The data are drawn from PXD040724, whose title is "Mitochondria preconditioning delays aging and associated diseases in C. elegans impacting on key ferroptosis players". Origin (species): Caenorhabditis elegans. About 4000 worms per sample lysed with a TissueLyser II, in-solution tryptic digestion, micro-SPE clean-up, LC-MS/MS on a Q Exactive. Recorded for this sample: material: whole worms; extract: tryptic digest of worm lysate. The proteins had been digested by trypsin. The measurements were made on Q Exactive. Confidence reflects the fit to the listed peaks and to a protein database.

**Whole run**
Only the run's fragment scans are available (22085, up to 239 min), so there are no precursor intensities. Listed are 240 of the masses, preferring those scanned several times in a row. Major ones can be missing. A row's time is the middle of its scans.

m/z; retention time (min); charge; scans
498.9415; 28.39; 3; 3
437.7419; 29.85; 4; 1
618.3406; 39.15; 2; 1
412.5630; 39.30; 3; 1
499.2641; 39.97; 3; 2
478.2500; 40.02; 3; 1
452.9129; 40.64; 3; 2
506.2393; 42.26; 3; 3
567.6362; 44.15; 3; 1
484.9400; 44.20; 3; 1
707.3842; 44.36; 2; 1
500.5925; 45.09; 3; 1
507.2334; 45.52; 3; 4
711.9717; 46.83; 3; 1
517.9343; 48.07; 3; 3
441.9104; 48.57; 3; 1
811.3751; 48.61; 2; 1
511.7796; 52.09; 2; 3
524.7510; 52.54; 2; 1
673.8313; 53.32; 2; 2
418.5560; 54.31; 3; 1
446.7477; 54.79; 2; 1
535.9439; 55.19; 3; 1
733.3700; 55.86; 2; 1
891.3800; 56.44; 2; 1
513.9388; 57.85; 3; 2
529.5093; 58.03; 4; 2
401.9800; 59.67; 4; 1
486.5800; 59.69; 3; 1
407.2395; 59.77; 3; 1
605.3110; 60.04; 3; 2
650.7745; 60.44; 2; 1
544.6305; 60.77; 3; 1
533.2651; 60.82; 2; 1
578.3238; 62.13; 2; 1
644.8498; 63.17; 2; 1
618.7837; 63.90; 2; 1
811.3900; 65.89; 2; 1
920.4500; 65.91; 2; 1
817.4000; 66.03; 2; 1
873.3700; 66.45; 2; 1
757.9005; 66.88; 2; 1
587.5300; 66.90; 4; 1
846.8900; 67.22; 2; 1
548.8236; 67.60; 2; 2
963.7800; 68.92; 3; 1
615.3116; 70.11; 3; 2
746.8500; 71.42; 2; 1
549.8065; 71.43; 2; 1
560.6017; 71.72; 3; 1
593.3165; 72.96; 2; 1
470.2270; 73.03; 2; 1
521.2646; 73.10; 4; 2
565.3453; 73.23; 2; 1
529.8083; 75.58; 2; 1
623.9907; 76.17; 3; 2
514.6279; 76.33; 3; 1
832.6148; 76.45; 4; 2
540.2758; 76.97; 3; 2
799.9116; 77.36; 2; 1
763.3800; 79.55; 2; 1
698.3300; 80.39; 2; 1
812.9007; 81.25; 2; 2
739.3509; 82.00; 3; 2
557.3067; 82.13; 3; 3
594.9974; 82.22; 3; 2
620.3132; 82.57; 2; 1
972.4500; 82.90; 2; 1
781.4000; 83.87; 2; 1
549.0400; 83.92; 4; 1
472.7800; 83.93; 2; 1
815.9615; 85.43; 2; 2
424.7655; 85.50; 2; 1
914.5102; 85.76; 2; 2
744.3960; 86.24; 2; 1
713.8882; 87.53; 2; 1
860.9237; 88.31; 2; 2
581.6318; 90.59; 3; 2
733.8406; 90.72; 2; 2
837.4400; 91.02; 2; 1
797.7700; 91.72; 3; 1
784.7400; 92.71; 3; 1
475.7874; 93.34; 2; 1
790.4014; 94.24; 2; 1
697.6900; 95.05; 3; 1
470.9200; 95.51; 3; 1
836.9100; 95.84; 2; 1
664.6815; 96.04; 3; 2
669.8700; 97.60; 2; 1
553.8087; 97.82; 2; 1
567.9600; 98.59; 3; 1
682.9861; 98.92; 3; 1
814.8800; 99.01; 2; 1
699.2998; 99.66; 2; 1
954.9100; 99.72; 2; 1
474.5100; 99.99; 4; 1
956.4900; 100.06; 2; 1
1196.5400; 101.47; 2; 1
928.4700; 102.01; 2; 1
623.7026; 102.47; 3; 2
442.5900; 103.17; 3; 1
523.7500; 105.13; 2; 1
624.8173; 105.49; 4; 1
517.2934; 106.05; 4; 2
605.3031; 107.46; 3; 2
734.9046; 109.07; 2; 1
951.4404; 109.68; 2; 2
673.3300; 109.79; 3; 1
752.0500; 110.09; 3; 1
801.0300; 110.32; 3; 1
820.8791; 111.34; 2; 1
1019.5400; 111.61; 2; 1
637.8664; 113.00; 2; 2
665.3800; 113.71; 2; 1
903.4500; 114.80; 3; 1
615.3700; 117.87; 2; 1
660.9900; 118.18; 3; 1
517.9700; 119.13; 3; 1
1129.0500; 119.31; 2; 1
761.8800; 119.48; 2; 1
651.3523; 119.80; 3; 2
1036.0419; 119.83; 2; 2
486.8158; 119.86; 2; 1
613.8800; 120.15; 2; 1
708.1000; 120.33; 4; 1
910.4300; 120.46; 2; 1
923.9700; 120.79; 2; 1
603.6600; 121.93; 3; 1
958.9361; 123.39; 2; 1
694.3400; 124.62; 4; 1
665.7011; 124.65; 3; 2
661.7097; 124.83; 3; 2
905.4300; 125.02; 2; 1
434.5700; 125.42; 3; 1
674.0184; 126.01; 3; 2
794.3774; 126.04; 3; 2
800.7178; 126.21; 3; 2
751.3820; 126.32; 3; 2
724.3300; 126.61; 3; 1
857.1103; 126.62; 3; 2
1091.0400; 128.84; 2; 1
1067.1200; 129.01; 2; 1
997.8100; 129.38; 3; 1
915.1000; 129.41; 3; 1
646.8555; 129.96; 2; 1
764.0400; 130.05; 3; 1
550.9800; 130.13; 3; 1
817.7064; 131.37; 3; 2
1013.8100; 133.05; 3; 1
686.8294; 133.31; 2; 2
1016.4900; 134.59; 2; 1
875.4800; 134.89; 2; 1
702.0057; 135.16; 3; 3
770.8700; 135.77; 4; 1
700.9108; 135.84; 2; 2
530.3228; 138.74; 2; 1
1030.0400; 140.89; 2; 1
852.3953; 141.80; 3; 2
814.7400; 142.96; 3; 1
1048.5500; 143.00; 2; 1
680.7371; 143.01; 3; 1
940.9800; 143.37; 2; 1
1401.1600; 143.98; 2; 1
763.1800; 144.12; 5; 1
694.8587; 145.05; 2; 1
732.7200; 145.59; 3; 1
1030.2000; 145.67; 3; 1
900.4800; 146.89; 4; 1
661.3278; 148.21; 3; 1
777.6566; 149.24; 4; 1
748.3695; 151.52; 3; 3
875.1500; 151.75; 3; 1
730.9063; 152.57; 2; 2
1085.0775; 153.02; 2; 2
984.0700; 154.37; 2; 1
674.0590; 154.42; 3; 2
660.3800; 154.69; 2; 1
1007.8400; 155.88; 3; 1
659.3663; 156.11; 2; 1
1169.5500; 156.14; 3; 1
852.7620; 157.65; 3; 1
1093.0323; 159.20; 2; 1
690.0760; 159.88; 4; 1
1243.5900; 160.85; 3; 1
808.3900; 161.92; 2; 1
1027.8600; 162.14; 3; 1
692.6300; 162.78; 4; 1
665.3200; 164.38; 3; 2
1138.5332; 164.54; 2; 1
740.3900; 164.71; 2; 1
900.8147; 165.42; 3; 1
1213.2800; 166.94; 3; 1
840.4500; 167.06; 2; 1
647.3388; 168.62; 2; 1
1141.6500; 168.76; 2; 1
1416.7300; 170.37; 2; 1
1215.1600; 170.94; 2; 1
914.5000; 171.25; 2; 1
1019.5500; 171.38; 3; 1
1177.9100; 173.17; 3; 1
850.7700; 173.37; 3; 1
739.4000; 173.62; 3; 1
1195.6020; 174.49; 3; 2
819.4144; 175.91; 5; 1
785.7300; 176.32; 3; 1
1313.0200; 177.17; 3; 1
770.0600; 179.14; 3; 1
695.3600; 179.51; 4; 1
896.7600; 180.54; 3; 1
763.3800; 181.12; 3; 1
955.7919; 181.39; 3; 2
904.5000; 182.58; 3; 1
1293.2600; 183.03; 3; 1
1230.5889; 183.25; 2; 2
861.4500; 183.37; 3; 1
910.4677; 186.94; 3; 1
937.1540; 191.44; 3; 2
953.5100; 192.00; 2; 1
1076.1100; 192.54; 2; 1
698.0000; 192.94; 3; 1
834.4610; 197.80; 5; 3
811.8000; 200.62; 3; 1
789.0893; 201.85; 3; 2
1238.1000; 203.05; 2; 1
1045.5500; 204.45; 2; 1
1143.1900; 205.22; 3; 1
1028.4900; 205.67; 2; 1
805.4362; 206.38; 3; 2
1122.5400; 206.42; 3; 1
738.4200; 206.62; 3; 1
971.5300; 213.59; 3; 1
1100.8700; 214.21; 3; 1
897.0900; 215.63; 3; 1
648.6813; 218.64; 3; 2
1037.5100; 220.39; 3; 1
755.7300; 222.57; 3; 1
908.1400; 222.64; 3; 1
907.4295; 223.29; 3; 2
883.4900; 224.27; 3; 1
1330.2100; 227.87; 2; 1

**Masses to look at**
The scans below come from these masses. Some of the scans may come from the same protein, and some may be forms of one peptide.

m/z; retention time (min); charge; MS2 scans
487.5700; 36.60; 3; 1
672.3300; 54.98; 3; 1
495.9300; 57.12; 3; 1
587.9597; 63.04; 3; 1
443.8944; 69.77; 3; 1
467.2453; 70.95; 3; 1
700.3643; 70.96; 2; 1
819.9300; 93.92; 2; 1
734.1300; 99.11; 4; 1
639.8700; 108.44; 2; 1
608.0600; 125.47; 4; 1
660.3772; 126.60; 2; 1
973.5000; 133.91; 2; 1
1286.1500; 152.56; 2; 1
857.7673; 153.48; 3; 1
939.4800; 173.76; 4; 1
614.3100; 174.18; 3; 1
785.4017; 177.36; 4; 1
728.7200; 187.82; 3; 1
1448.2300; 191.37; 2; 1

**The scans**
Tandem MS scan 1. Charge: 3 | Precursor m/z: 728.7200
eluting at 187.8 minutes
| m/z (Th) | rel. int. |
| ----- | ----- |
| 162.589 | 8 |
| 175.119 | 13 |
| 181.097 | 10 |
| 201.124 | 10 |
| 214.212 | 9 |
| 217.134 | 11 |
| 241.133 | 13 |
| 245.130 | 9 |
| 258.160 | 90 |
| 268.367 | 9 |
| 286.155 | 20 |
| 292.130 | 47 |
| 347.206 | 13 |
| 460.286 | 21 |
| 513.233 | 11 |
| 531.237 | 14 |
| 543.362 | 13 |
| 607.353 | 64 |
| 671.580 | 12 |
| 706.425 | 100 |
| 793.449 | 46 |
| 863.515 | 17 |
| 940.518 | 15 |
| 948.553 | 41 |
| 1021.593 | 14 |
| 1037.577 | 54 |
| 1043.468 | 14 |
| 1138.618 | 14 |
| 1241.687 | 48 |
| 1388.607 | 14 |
Shortlist: no reliable match

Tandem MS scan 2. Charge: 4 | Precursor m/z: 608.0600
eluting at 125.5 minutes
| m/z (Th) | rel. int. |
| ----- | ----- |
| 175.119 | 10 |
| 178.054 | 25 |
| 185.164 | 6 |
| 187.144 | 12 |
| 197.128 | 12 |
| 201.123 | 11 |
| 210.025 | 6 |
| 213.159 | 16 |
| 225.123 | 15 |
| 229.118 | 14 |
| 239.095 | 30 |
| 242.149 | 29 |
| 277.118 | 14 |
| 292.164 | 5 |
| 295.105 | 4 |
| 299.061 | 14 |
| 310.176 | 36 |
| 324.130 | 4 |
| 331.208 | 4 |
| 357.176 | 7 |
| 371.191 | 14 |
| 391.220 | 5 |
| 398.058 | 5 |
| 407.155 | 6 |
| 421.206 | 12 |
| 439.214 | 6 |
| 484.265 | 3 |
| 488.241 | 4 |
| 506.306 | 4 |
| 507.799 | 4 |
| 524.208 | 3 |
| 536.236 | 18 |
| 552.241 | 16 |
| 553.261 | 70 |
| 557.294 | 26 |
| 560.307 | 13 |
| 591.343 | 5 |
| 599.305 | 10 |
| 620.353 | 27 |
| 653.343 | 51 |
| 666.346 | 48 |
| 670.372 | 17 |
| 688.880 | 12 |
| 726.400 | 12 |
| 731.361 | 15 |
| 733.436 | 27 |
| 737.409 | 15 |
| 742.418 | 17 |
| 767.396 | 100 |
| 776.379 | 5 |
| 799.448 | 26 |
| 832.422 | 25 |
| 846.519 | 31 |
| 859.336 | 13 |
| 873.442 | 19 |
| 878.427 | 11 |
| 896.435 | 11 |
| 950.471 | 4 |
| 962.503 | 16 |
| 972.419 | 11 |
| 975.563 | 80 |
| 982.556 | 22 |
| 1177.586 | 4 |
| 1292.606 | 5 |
Shortlist:
* KLEGEIQAIHADLDETLNEYK (99%)
Protein: Myosin-4 (unc-54, P02566)
Ion assignments: y2 = 310.18; y3 = 439.21; y4 = 553.26; y5 = 666.35; y6 = 767.40; y7 = 896.44; b5 = 557.29; b6 = 670.37; b9 = 982.56; b10 2+ = 560.31; b12 2+ = 653.34; y2-H2O = 292.16; y3-H2O = 421.21; y4-NH3 = 536.24; y7-H2O = 878.43; y11-H2O = 1292.61; b16-H2O 2+ = 873.44; internal DL-CO = 201.12; internal DL = 229.12; internal IQ = 242.15; internal HAD = 324.13; internal LNE = 357.18; internal EIQ = 371.19; internal NEY = 407.16

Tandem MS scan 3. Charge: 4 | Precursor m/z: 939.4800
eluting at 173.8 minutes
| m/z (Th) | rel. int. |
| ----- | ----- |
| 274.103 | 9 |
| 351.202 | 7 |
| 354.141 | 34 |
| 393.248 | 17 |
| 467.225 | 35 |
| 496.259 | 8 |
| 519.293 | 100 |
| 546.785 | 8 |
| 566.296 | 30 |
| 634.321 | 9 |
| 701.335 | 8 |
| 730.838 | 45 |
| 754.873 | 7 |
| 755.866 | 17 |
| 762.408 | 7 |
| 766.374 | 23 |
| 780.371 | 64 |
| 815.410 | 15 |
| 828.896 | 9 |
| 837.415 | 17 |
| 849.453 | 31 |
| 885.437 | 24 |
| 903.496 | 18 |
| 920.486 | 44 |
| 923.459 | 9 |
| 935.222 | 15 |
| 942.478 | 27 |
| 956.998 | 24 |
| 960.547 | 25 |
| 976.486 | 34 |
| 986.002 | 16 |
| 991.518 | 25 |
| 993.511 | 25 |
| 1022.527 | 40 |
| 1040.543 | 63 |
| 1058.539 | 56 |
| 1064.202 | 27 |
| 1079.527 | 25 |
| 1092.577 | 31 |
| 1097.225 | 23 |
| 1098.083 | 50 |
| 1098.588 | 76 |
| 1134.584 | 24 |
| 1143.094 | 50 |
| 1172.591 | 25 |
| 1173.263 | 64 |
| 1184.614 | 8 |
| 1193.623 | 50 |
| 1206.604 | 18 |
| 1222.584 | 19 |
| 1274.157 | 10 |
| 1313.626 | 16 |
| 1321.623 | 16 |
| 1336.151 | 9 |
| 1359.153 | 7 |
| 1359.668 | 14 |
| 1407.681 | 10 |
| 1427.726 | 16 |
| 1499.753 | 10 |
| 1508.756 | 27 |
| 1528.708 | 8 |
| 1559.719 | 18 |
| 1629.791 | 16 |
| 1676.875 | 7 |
Shortlist:
* THDLVAEAIEEHDVPILSYLTDVTTAASKDPAGFK with an M+1 precursor (99%)
Protein: Nucleosome assembly protein 1-like 1 (nap-1, Q19007)
Ion assignments: y3 = 351.20; y5 = 519.29; y6 = 634.32; y7 = 762.41; y8 = 849.45; y9 = 920.49; y10 = 991.52; y10 2+ = 496.26; y11 = 1092.58; y11 2+ = 546.79; y12 = 1193.62; y15 = 1508.76; y15 2+ = 754.87; y21 2+ = 1098.08; y33 3+ = 1172.59; b3 = 354.14; b4 = 467.23; b5 = 566.30; b7 = 766.37; b8 = 837.42; b10 = 1079.53; b13 2+ = 730.84; b14 = 1559.72; b14 2+ = 780.37; b15 2+ = 828.90; b16 2+ = 885.44; y20-H2O 2+ = 1040.54; b18-H2O 2+ = 976.49; b22-H2O 2+ = 1222.58; y21 2+ isotope = 1098.59

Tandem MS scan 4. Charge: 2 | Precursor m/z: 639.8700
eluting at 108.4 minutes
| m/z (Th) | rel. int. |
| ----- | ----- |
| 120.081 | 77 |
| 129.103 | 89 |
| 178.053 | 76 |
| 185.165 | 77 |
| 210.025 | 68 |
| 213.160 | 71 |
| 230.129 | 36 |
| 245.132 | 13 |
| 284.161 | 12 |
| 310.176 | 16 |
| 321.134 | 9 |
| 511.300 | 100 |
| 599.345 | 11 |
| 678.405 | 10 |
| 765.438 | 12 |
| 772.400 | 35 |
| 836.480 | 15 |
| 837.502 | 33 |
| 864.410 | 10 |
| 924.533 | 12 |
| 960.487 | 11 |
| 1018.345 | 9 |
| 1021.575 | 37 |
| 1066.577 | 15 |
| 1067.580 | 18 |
Shortlist:
* VLTEASLLAAYK (90%)
Protein: Cell death abnormality protein 2 (ced-2, Q9NHC3)
Ion assignments: y2 = 310.18; y6 = 678.41; y7 = 765.44; y8 = 836.48; y10 = 1066.58; b2 = 213.16; y1-H2O = 129.10; a2 = 185.17; y10 isotope = 1067.58

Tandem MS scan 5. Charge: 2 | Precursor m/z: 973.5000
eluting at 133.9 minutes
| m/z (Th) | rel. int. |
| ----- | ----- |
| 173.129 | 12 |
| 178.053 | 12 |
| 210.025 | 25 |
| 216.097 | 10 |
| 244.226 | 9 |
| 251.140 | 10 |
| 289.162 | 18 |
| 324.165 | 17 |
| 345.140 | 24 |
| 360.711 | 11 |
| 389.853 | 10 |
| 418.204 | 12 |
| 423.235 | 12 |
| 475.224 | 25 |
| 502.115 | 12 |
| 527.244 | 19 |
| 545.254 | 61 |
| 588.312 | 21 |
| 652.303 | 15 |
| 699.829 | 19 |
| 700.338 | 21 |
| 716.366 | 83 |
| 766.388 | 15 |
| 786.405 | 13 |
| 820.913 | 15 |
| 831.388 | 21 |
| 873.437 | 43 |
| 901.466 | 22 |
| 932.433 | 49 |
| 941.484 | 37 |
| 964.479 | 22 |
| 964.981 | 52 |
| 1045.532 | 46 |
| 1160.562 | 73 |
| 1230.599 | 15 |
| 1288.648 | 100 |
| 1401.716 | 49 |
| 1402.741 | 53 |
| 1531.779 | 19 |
Shortlist:
* SLSQEIKDLTDQLGEGGR (99%)
Protein: Myosin-4 (unc-54, P02566)
Ion assignments: y3 = 289.16; y4 = 418.20; y5 = 475.22; y6 = 588.31; y7 = 716.37; y8 = 831.39; y9 = 932.43; y10 = 1045.53; y11 = 1160.56; y12 = 1288.65; y13 = 1401.72; y16 2+ = 873.44; b5 = 545.25; b8 = 901.47; b11 = 1230.60; b5-H2O = 527.24; b15-NH3 2+ = 820.91; a2 = 173.13; precursor-H2O 2+ = 964.48; precursor-NH3 2+ = 964.98; internal SQ = 216.10; internal SQE = 345.14

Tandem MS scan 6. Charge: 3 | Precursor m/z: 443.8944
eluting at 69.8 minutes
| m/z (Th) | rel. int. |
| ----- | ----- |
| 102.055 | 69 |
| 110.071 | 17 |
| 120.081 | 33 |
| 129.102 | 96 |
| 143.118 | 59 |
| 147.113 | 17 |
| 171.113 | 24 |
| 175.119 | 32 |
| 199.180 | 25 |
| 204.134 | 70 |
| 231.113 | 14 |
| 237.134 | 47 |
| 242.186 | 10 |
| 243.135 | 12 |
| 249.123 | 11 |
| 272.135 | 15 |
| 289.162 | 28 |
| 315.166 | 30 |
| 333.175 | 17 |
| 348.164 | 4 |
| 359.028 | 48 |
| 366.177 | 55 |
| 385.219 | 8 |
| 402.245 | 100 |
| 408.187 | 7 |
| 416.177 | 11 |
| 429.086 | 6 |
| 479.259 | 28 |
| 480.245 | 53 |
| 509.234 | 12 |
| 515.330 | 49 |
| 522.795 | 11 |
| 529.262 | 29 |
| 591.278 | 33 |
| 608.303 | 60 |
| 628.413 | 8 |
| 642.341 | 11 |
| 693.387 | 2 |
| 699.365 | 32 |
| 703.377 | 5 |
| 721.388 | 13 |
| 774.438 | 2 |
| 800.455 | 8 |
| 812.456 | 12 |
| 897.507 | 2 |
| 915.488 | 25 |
Shortlist:
* VHELEIEFEGK (99%)
Protein: Nucleosome assembly protein 1-like 1 (nap-1, Q19007)
Ion assignments: y1 = 147.11; y2 = 204.13; y3 = 333.18; y4 = 480.25; b2 = 237.13; b3 = 366.18; b4 = 479.26; b5 = 608.30; b6 = 721.39; y1-H2O = 129.10; y3-H2O = 315.17; y5-H2O = 591.28; b3-H2O = 348.16; b6-H2O = 703.38; internal HELE = 509.23; imm(E) = 102.06; imm(H) = 110.07; imm(F) = 120.08
Further peaks fit a co-eluting peptide: AVIKDGDILLNR (3+), giving b2 = 171.11; y1 = 175.12; y2 = 289.16; y3 = 402.25; y4 = 515.33; y5 = 628.41; b7 = 699.37; y8 = 915.49

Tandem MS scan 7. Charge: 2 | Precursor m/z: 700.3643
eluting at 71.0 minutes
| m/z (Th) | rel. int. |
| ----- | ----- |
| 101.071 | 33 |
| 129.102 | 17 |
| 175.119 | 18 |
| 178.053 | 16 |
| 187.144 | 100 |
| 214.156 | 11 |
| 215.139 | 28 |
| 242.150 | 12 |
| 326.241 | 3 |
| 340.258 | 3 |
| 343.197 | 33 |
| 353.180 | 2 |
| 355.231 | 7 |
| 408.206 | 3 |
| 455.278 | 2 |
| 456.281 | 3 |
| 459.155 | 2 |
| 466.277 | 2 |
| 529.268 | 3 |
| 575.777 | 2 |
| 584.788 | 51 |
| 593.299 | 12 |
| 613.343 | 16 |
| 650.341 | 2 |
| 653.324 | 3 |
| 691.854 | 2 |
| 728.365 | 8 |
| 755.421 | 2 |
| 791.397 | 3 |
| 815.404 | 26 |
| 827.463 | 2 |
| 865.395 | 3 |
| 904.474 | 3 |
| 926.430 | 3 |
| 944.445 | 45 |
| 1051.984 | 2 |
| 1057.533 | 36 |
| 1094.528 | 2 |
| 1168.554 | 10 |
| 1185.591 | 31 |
Shortlist:
* TIQIESDFYKR (99%)
Protein: Nucleosome assembly protein 1-like 1 (nap-1, Q19007)
Ion assignments: y1 = 175.12; y3 = 466.28; y4 = 613.34; y5 = 728.37; y6 = 815.40; y6 2+ = 408.21; y7 = 944.45; y8 = 1057.53; y8 2+ = 529.27; y9 = 1185.59; y9 2+ = 593.30; b2 = 215.14; b3 = 343.20; b4 = 456.28; y7-H2O = 926.43; y9-NH3 = 1168.55; y9-NH3 2+ = 584.79; a2 = 187.14; precursor-NH3 2+ = 691.85; internal IQ-CO = 214.16; internal IQ = 242.15; internal IQI = 355.23; imm(Q) = 101.07

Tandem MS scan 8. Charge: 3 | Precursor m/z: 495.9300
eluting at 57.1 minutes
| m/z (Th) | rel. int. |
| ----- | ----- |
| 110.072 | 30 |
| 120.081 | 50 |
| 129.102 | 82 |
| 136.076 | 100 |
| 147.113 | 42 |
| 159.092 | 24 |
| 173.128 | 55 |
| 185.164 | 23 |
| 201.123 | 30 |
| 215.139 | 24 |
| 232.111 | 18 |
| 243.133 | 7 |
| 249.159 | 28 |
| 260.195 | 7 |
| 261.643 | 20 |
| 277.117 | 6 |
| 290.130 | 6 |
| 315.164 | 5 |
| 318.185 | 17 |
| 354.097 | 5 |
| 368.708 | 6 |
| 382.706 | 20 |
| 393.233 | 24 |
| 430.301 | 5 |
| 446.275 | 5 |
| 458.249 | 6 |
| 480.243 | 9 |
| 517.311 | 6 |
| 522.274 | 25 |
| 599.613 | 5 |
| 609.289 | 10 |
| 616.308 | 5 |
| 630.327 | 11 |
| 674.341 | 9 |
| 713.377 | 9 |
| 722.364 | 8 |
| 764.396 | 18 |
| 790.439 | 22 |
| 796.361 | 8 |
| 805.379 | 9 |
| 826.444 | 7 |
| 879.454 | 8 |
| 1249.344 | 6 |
Relative to scan 6, this peptide measures about 156.11 Da heavier. Shared peaks include that scan's y1 and y4. Shifted by that mass: scan 6's b2 to 393.23 (b3 here), b3 to 522.27 (b4 here), b5 to 764.40 (b6 here).
Shortlist:
* RVHELEIEFEGK (99%)
Protein: Nucleosome assembly protein 1-like 1 (nap-1, Q19007)
Ion assignments: y1 = 147.11; y4 = 480.24; y5 = 609.29; y6 = 722.36; b3 = 393.23; b4 = 522.27; b4 2+ = 261.64; b5 2+ = 318.19; b6 = 764.40; b6 2+ = 382.71; y1-H2O = 129.10; y3-H2O = 315.16; y4-NH3 2+ = 232.11; b2-NH3 2+ = 120.08; imm(H) = 110.07

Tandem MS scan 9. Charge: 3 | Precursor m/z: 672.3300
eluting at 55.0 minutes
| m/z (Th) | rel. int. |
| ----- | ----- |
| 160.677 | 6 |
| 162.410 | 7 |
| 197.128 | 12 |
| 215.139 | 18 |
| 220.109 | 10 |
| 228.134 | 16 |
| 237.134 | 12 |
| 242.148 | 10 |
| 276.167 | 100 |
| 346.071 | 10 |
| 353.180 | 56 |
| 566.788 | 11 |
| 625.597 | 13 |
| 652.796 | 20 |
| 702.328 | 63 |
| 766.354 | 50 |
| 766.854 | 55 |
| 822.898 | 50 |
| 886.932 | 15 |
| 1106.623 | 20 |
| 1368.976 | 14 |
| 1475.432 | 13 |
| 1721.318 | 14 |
Shortlist:
* ELQLQVEEEQRNGADTR (90%)
Protein: Myosin-4 (unc-54, P02566)
Ion assignments: y2 = 276.17; y11 2+ = 652.80; y12 2+ = 702.33; y13 2+ = 766.35; y14 2+ = 822.90; y15 2+ = 886.93; b3-H2O = 353.18; a2 = 215.14; internal QV = 228.13; internal LQ = 242.15; y13 2+ isotope = 766.85

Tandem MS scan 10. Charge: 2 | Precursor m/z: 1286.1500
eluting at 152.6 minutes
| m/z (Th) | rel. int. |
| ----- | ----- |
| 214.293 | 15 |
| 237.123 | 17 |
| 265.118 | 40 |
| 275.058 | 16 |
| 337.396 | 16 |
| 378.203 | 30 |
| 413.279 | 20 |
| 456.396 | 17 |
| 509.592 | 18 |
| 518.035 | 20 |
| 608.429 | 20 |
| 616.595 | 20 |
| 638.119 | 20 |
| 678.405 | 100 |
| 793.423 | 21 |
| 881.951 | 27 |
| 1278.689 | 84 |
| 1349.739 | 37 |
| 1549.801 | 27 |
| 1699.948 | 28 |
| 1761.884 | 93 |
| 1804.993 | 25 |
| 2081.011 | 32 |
Shortlist:
* TYLLGFDPDAEAPLQFDGPHVIR (90%)
Protein: Nucleosome assembly protein 1-like 1 (nap-1, Q19007)
Ion assignments: y6 = 678.41; y7 = 793.42; y11 = 1278.69; y12 = 1349.74; y14 = 1549.80; y16 = 1761.88; y19 = 2081.01; b2 = 265.12; b3 = 378.20; a2 = 237.12

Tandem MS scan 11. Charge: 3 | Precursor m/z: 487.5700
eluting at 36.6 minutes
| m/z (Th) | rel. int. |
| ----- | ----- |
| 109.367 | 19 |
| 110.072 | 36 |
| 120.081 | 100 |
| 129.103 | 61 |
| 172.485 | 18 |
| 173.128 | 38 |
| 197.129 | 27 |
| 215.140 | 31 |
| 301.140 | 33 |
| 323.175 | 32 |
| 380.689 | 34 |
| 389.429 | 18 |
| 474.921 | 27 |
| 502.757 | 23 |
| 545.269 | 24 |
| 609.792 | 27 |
Shortlist:
* ELESELDGEQRR (90%)
Protein: Myosin-4 (unc-54, P02566)
Ion assignments: y5 2+ = 323.18; y6 2+ = 380.69; y9 2+ = 545.27; y10 2+ = 609.79; a2 = 215.14

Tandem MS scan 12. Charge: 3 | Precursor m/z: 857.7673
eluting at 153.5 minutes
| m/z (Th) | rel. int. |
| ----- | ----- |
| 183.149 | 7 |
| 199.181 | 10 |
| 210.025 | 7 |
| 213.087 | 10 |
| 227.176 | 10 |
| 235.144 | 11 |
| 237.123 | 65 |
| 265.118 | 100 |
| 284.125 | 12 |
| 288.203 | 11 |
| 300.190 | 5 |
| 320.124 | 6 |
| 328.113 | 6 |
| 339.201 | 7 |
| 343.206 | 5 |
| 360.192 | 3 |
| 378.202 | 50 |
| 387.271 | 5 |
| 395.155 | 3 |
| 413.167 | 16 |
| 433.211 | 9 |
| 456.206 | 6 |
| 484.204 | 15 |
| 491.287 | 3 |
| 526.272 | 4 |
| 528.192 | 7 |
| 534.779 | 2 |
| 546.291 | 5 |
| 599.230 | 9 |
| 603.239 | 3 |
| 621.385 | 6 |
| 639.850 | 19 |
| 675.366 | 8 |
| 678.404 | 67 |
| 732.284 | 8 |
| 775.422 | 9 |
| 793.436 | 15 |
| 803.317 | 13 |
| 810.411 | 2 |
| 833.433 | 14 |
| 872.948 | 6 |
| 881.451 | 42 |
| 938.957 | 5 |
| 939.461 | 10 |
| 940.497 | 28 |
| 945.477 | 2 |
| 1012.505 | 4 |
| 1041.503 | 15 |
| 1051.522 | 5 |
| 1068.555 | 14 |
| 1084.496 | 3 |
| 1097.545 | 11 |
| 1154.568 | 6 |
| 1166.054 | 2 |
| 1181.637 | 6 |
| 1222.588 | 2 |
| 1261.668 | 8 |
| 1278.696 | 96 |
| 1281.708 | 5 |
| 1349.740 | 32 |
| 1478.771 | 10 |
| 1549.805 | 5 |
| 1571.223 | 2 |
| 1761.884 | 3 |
Same neutral mass as scan 10, at another charge. Shared peaks include that scan's b2, b3, y6, y7, y11, y12, y14 and y16.
Shortlist:
* TYLLGFDPDAEAPLQFDGPHVIR (99%)
Protein: Nucleosome assembly protein 1-like 1 (nap-1, Q19007)
Ion assignments: y2 = 288.20; y3 = 387.27; y5 = 621.39; y6 = 678.40; y7 = 793.44; y8 = 940.50; y9 = 1068.56; y9 2+ = 534.78; y10 = 1181.64; y11 = 1278.70; y11 2+ = 639.85; y12 = 1349.74; y12 2+ = 675.37; y13 = 1478.77; y14 = 1549.81; y14 2+ = 775.42; y16 = 1761.88; y16 2+ = 881.45; y17 2+ = 938.96; y18 2+ = 1012.51; y20 2+ = 1097.55; b2 = 265.12; b3 = 378.20; b4 = 491.29; b7 = 810.41; y9-NH3 = 1051.52; y9-NH3 2+ = 526.27; y11-NH3 = 1261.67; y16-NH3 2+ = 872.95; b3-H2O = 360.19; b20-NH3 2+ = 1084.50; a2 = 237.12; internal LL-CO = 199.18; internal DP = 213.09; internal LL = 227.18; internal PDA = 284.13; internal GFD = 320.12; internal DPD = 328.11; internal PLQ = 339.20; internal PDAE = 413.17; internal LGFD = 433.21; internal PDAEA = 484.20; y17 2+ isotope = 939.46

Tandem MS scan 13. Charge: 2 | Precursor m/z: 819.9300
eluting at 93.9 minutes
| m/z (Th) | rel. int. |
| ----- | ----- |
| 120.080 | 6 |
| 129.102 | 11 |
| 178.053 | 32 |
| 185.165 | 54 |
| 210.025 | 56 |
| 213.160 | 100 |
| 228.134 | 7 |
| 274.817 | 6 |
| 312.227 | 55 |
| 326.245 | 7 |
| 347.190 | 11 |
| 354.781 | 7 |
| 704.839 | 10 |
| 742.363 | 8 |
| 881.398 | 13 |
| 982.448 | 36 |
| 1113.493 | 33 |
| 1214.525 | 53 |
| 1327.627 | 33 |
Shortlist:
* VLVLTMTNQEYAEK (90%)
Protein: Transport and Golgi organization protein 1 homolog (CELE_T22C1.6, Q22666)
Ion assignments: y3 = 347.19; y7 = 881.40; y8 = 982.45; y9 = 1113.49; y10 = 1214.53; y11 = 1327.63; b2 = 213.16; b3 = 312.23; y1-H2O = 129.10; y12-H2O 2+ = 704.84; a2 = 185.17; internal LVL = 326.25

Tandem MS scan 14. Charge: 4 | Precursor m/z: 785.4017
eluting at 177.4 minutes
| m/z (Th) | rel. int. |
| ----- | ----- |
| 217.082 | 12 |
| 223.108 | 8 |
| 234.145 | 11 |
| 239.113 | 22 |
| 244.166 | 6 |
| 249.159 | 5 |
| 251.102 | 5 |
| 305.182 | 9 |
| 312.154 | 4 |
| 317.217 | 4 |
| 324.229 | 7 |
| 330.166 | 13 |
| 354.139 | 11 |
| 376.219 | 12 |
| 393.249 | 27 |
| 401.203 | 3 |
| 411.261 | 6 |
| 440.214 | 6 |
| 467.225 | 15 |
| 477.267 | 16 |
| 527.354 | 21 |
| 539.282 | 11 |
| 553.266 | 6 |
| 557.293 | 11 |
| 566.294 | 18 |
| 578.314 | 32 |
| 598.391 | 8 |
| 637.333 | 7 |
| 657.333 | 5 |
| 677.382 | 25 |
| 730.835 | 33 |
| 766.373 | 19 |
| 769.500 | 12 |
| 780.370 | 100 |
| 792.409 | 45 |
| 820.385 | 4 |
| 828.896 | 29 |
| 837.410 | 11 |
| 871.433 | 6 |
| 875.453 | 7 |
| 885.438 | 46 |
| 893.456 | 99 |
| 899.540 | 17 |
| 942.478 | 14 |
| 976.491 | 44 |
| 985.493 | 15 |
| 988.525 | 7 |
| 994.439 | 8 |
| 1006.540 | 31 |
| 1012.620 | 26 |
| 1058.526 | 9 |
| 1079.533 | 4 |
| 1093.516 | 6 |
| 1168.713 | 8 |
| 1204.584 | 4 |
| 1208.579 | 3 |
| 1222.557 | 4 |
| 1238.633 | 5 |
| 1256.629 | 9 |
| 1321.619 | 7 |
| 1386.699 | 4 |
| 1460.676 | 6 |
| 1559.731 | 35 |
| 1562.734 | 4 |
Shortlist:
* THDLVAEAIEEHDVPILSYLTDVTTAASK (99%)
Protein: Nucleosome assembly protein 1-like 1 (nap-1, Q19007)
Ion assignments: y2 = 234.15; y3 = 305.18; y4 = 376.22; y5 = 477.27; y6 = 578.31; y7 = 677.38; y8 = 792.41; y9 = 893.46; y10 = 1006.54; y12 = 1256.63; b2 = 239.11; b3 = 354.14; b4 = 467.23; b5 = 566.29; b6 = 637.33; b7 = 766.37; b8 = 837.41; b10 = 1079.53; b11 = 1208.58; b13 = 1460.68; b13 2+ = 730.84; b14 = 1559.73; b14 2+ = 780.37; b15 2+ = 828.90; b16 2+ = 885.44; b18 2+ = 985.49; b18 3+ = 657.33; y9-H2O = 875.45; y10-H2O = 988.53; y12-H2O = 1238.63; b18-H2O 2+ = 976.49; internal TD = 217.08; internal SY-CO = 223.11; internal SY = 251.10; internal DVP = 312.15; internal PIL = 324.23; internal LTD = 330.17; internal PILS = 411.26

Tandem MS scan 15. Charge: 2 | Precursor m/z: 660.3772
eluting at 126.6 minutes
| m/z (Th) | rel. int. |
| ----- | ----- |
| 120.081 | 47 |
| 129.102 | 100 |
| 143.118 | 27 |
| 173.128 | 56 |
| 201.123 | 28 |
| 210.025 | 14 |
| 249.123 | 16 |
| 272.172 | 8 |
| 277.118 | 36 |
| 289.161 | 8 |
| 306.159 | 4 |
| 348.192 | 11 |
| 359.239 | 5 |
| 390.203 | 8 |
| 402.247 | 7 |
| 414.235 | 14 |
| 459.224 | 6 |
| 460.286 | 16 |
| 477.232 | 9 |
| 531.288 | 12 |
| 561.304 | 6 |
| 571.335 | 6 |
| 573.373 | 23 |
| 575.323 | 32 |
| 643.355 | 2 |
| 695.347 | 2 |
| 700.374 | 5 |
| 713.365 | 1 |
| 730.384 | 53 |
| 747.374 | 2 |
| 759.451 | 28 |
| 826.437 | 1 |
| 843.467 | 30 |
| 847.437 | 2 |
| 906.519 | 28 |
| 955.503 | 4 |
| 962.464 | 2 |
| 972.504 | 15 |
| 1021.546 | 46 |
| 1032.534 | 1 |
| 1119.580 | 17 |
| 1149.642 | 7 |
Shortlist:
* GIKDFWLTALR (99%)
Protein: Nucleosome assembly protein 1-like 1 (nap-1, Q19007)
Ion assignments: y3 = 359.24; y4 = 460.29; y5 = 573.37; y6 = 759.45; y7 = 906.52; y8 = 1021.55; y9 = 1149.64; y9 2+ = 575.32; b4 = 414.24; b5 = 561.30; b6 = 747.37; a2 = 143.12; imm(F) = 120.08
Further peaks fit a co-eluting peptide: SIFEIAQELNR (2+), giving b2 = 201.12; y2 = 289.16; b3 = 348.19; y3 = 402.25; b4 = 477.23; y4 = 531.29; y6 = 730.38; y7 = 843.47; y8 = 972.50; y9 = 1119.58

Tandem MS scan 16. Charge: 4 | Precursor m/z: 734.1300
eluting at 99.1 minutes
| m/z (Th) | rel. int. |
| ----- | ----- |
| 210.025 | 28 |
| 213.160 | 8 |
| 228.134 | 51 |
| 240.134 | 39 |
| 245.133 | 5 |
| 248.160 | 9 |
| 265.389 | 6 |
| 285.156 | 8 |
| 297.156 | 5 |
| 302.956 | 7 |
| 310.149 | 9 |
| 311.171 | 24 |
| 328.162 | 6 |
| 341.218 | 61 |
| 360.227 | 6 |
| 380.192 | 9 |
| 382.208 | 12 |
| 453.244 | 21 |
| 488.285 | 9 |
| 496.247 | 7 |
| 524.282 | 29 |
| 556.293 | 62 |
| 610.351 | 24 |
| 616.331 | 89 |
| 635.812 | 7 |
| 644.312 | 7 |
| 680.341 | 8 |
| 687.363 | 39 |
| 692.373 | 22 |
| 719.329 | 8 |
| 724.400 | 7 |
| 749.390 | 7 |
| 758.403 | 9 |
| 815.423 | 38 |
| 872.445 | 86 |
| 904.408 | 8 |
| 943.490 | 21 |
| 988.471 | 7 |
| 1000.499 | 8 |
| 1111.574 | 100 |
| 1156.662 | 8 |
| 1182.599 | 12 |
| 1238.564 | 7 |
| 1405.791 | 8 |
Shortlist:
* NLITSVSSGAGSGPAPAAAAAAPAAGGAAPAAETK (90%)
Protein: Large ribosomal subunit protein P1 (rplp-1, P91913)
Ion assignments: y2 = 248.16; y6 = 616.33; y7 = 687.36; y8 = 758.40; y9 = 815.42; y10 = 872.45; y11 = 943.49; y13 = 1111.57; y13 2+ = 556.29; y14 = 1182.60; b2 = 228.13; b3 = 341.22; b6-H2O = 610.35; internal APA = 240.13; internal AAAA = 285.16; internal PAAG = 297.16; internal APAA = 311.17; internal PAAAA = 382.21; internal PAAAAA = 453.24

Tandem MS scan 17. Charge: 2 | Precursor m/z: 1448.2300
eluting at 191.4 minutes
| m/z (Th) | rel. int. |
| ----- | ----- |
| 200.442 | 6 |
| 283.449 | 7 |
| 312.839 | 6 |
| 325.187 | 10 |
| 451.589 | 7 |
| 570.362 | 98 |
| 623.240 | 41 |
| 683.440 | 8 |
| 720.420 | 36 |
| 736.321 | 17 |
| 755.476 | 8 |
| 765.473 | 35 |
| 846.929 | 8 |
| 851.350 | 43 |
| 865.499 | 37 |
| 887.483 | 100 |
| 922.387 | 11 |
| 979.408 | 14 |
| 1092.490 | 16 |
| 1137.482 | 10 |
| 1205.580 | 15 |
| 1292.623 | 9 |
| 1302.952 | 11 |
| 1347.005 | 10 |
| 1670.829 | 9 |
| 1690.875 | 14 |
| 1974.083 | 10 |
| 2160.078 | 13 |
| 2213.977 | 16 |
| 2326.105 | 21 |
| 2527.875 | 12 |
Shortlist:
* [Acetyl]-ADQEHIDAGLLSTNFDMIQALPLNVK (90%)
Protein: Nucleosome assembly protein 1-like 1 (nap-1, Q19007)
Ion assignments: y5 = 570.36; y6 = 683.44; y15 = 1690.88; y18 = 1974.08; b5 = 623.24; b6 = 736.32; b7 = 851.35; b8 = 922.39; b9 = 979.41; b10 = 1092.49; b11 = 1205.58; b12 = 1292.62; b21 = 2326.11; y8-NH3 = 865.50; internal PLN = 325.19

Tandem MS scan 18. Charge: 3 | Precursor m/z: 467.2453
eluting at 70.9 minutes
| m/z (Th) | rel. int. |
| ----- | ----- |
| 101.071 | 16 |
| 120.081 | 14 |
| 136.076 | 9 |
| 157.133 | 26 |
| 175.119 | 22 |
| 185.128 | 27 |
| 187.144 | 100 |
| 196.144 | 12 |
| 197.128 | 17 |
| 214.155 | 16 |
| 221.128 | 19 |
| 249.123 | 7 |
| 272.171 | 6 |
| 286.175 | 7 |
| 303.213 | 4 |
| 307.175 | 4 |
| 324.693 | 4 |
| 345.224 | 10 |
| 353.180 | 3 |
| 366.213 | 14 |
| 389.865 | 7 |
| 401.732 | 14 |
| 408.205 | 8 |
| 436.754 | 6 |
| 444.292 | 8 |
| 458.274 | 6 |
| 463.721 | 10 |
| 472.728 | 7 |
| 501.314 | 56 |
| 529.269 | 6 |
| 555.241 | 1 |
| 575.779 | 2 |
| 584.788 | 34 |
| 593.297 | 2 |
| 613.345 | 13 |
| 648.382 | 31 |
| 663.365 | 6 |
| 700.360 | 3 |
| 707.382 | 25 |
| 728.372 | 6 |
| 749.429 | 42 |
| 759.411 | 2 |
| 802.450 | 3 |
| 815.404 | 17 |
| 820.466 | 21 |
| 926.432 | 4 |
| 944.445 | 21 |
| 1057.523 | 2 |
The same neutral mass as scan 7, at another charge and at about the same time. The peaks in common include that scan's y4, y5, y6, y6 2+, y7, y8, y8 2+ and y9 2+.
Shortlist:
* TIQIESDFYKR (99%)
Protein: Nucleosome assembly protein 1-like 1 (nap-1, Q19007)
Ion assignments: y1 = 175.12; y2 = 303.21; y4 = 613.35; y4 2+ = 307.18; y5 = 728.37; y6 = 815.40; y6 2+ = 408.21; y7 = 944.45; y7 2+ = 472.73; y8 = 1057.52; y8 2+ = 529.27; y8 3+ = 353.18; y9 2+ = 593.30; y7-H2O = 926.43; y7-H2O 2+ = 463.72; y9-NH3 2+ = 584.79; b2-H2O = 197.13; a2 = 187.14; precursor 2+ = 700.36; imm(Q) = 101.07; imm(F) = 120.08; imm(Y) = 136.08
Further peaks fit a co-eluting peptide: LATFGVVAR (2+), giving b2 = 185.13; b3 = 286.18; y3 = 345.22; y4 = 444.29; y5 = 501.31; y6 = 648.38; y7 = 749.43; y8 = 820.47

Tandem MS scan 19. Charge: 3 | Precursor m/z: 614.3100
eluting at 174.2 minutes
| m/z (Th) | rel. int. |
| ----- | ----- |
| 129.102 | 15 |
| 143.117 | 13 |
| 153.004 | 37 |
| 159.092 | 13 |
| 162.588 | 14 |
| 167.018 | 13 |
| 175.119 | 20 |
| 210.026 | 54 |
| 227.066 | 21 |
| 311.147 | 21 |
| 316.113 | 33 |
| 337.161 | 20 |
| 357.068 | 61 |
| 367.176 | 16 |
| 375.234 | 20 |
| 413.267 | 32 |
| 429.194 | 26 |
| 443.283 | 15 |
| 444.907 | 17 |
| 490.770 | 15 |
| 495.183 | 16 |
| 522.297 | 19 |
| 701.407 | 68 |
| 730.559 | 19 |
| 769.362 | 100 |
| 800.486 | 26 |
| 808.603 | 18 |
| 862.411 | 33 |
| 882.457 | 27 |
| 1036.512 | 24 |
Shortlist:
* VGIFC[Carbamidomethyl]DIGPLSC[Carbamidomethyl]FISR (90%)
Protein: DNA-directed RNA polymerase II subunit RPB7 (rpb-7, Q9N3C9)
Ion assignments: y1 = 175.12; y3 = 375.23; y4 = 522.30; y6 = 769.36; y7 = 882.46; y9 = 1036.51; b8 = 862.41; a2 = 129.10

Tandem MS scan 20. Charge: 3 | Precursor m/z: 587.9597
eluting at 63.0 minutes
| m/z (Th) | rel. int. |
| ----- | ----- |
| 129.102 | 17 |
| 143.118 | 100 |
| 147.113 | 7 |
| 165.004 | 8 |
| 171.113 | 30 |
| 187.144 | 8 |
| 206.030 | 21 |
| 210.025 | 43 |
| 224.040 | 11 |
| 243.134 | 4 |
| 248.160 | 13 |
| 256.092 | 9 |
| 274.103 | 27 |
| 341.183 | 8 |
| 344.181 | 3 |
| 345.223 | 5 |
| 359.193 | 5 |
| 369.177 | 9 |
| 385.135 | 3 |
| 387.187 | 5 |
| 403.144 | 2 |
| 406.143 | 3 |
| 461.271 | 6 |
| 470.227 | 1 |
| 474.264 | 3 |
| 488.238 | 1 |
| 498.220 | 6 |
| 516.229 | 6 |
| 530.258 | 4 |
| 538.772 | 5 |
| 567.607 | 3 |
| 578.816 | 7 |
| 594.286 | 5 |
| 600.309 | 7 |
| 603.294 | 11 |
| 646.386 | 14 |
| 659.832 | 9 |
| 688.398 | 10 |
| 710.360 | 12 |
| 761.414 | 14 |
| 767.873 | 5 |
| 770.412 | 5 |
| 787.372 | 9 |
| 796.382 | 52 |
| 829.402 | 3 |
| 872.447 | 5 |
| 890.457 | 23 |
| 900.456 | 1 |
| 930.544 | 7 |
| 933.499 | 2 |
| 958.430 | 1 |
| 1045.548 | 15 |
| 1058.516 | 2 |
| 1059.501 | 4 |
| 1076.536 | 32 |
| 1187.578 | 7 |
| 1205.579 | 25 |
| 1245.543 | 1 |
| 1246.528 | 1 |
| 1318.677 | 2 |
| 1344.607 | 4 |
Shortlist:
* AVGDTIEWEDGKNVTK (99%)
Protein: Nucleosome assembly protein 1-like 1 (nap-1, Q19007)
Ion assignments: y1 = 147.11; y2 = 248.16; y4 = 461.27; y6 = 646.39; y7 = 761.41; y8 = 890.46; y9 = 1076.54; y9 2+ = 538.77; y10 = 1205.58; y10 2+ = 603.29; y11 2+ = 659.83; y12 2+ = 710.36; y13 2+ = 767.87; y14 2+ = 796.38; b2 = 171.11; y1-H2O = 129.10; y8-H2O = 872.45; y9-H2O = 1058.52; y9-NH3 = 1059.50; y9-NH3 2+ = 530.26; y10-H2O = 1187.58; y10-H2O 2+ = 594.29; y14-H2O 2+ = 787.37; a2 = 143.12; internal IE = 243.13; internal GDT-H2O = 256.09; internal GDT = 274.10; internal TIE = 344.18; internal GDTI = 387.19
Further peaks fit a co-eluting peptide: KDELTLEGIR (2+), giving y3 = 345.22; y4 = 474.26; y6 = 688.40; y9 = 1045.55

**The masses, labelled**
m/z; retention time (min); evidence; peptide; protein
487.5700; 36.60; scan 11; ELESELDGEQRR; unc-54
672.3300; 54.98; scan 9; ELQLQVEEEQRNGADTR; unc-54
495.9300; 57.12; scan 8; RVHELEIEFEGK; nap-1
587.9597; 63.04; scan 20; AVGDTIEWEDGKNVTK; nap-1
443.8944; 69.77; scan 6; VHELEIEFEGK; nap-1
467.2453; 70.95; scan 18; TIQIESDFYKR; nap-1
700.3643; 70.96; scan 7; TIQIESDFYKR; nap-1
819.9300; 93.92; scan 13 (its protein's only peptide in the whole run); VLVLTMTNQEYAEK; Transport and Golgi organization protein 1 homolog (Q22666) (rests on one peptide)
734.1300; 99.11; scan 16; NLITSVSSGAGSGPAPAAAAAAPAAGGAAPAAETK; rplp-1
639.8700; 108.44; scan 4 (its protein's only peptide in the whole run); VLTEASLLAAYK; ced-2 (rests on one peptide)
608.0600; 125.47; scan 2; KLEGEIQAIHADLDETLNEYK; unc-54
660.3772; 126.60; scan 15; GIKDFWLTALR; nap-1
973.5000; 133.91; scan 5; SLSQEIKDLTDQLGEGGR; unc-54
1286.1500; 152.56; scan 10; TYLLGFDPDAEAPLQFDGPHVIR; nap-1
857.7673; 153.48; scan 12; TYLLGFDPDAEAPLQFDGPHVIR; nap-1
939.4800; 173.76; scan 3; THDLVAEAIEEHDVPILSYLTDVTTAASKDPAGFK with an M+1 precursor; nap-1
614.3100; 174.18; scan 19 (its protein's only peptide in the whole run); VGIFC[Carbamidomethyl]DIGPLSC[Carbamidomethyl]FISR; rpb-7 (rests on one peptide)
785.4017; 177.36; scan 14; THDLVAEAIEEHDVPILSYLTDVTTAASK; nap-1
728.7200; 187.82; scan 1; no label; -
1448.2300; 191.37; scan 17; [Acetyl]-ADQEHIDAGLLSTNFDMIQALPLNVK; nap-1

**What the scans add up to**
- Scans 2, 5, 9 and 11: 4 peptides of Myosin-4 (unc-54, P02566). These scans cover residues 1513-1530, 1661-1677, 1738-1758 and 1830-1841 of its 1963 residues.
- Scans 3, 6, 7, 8, 10, 12, 14, 15, 17, 18 and 20: 9 peptides of Nucleosome assembly protein 1-like 1 (nap-1, Q19007). These scans cover residues 2-27, 40-61, 112-157 and 176-214 of its 316 residues.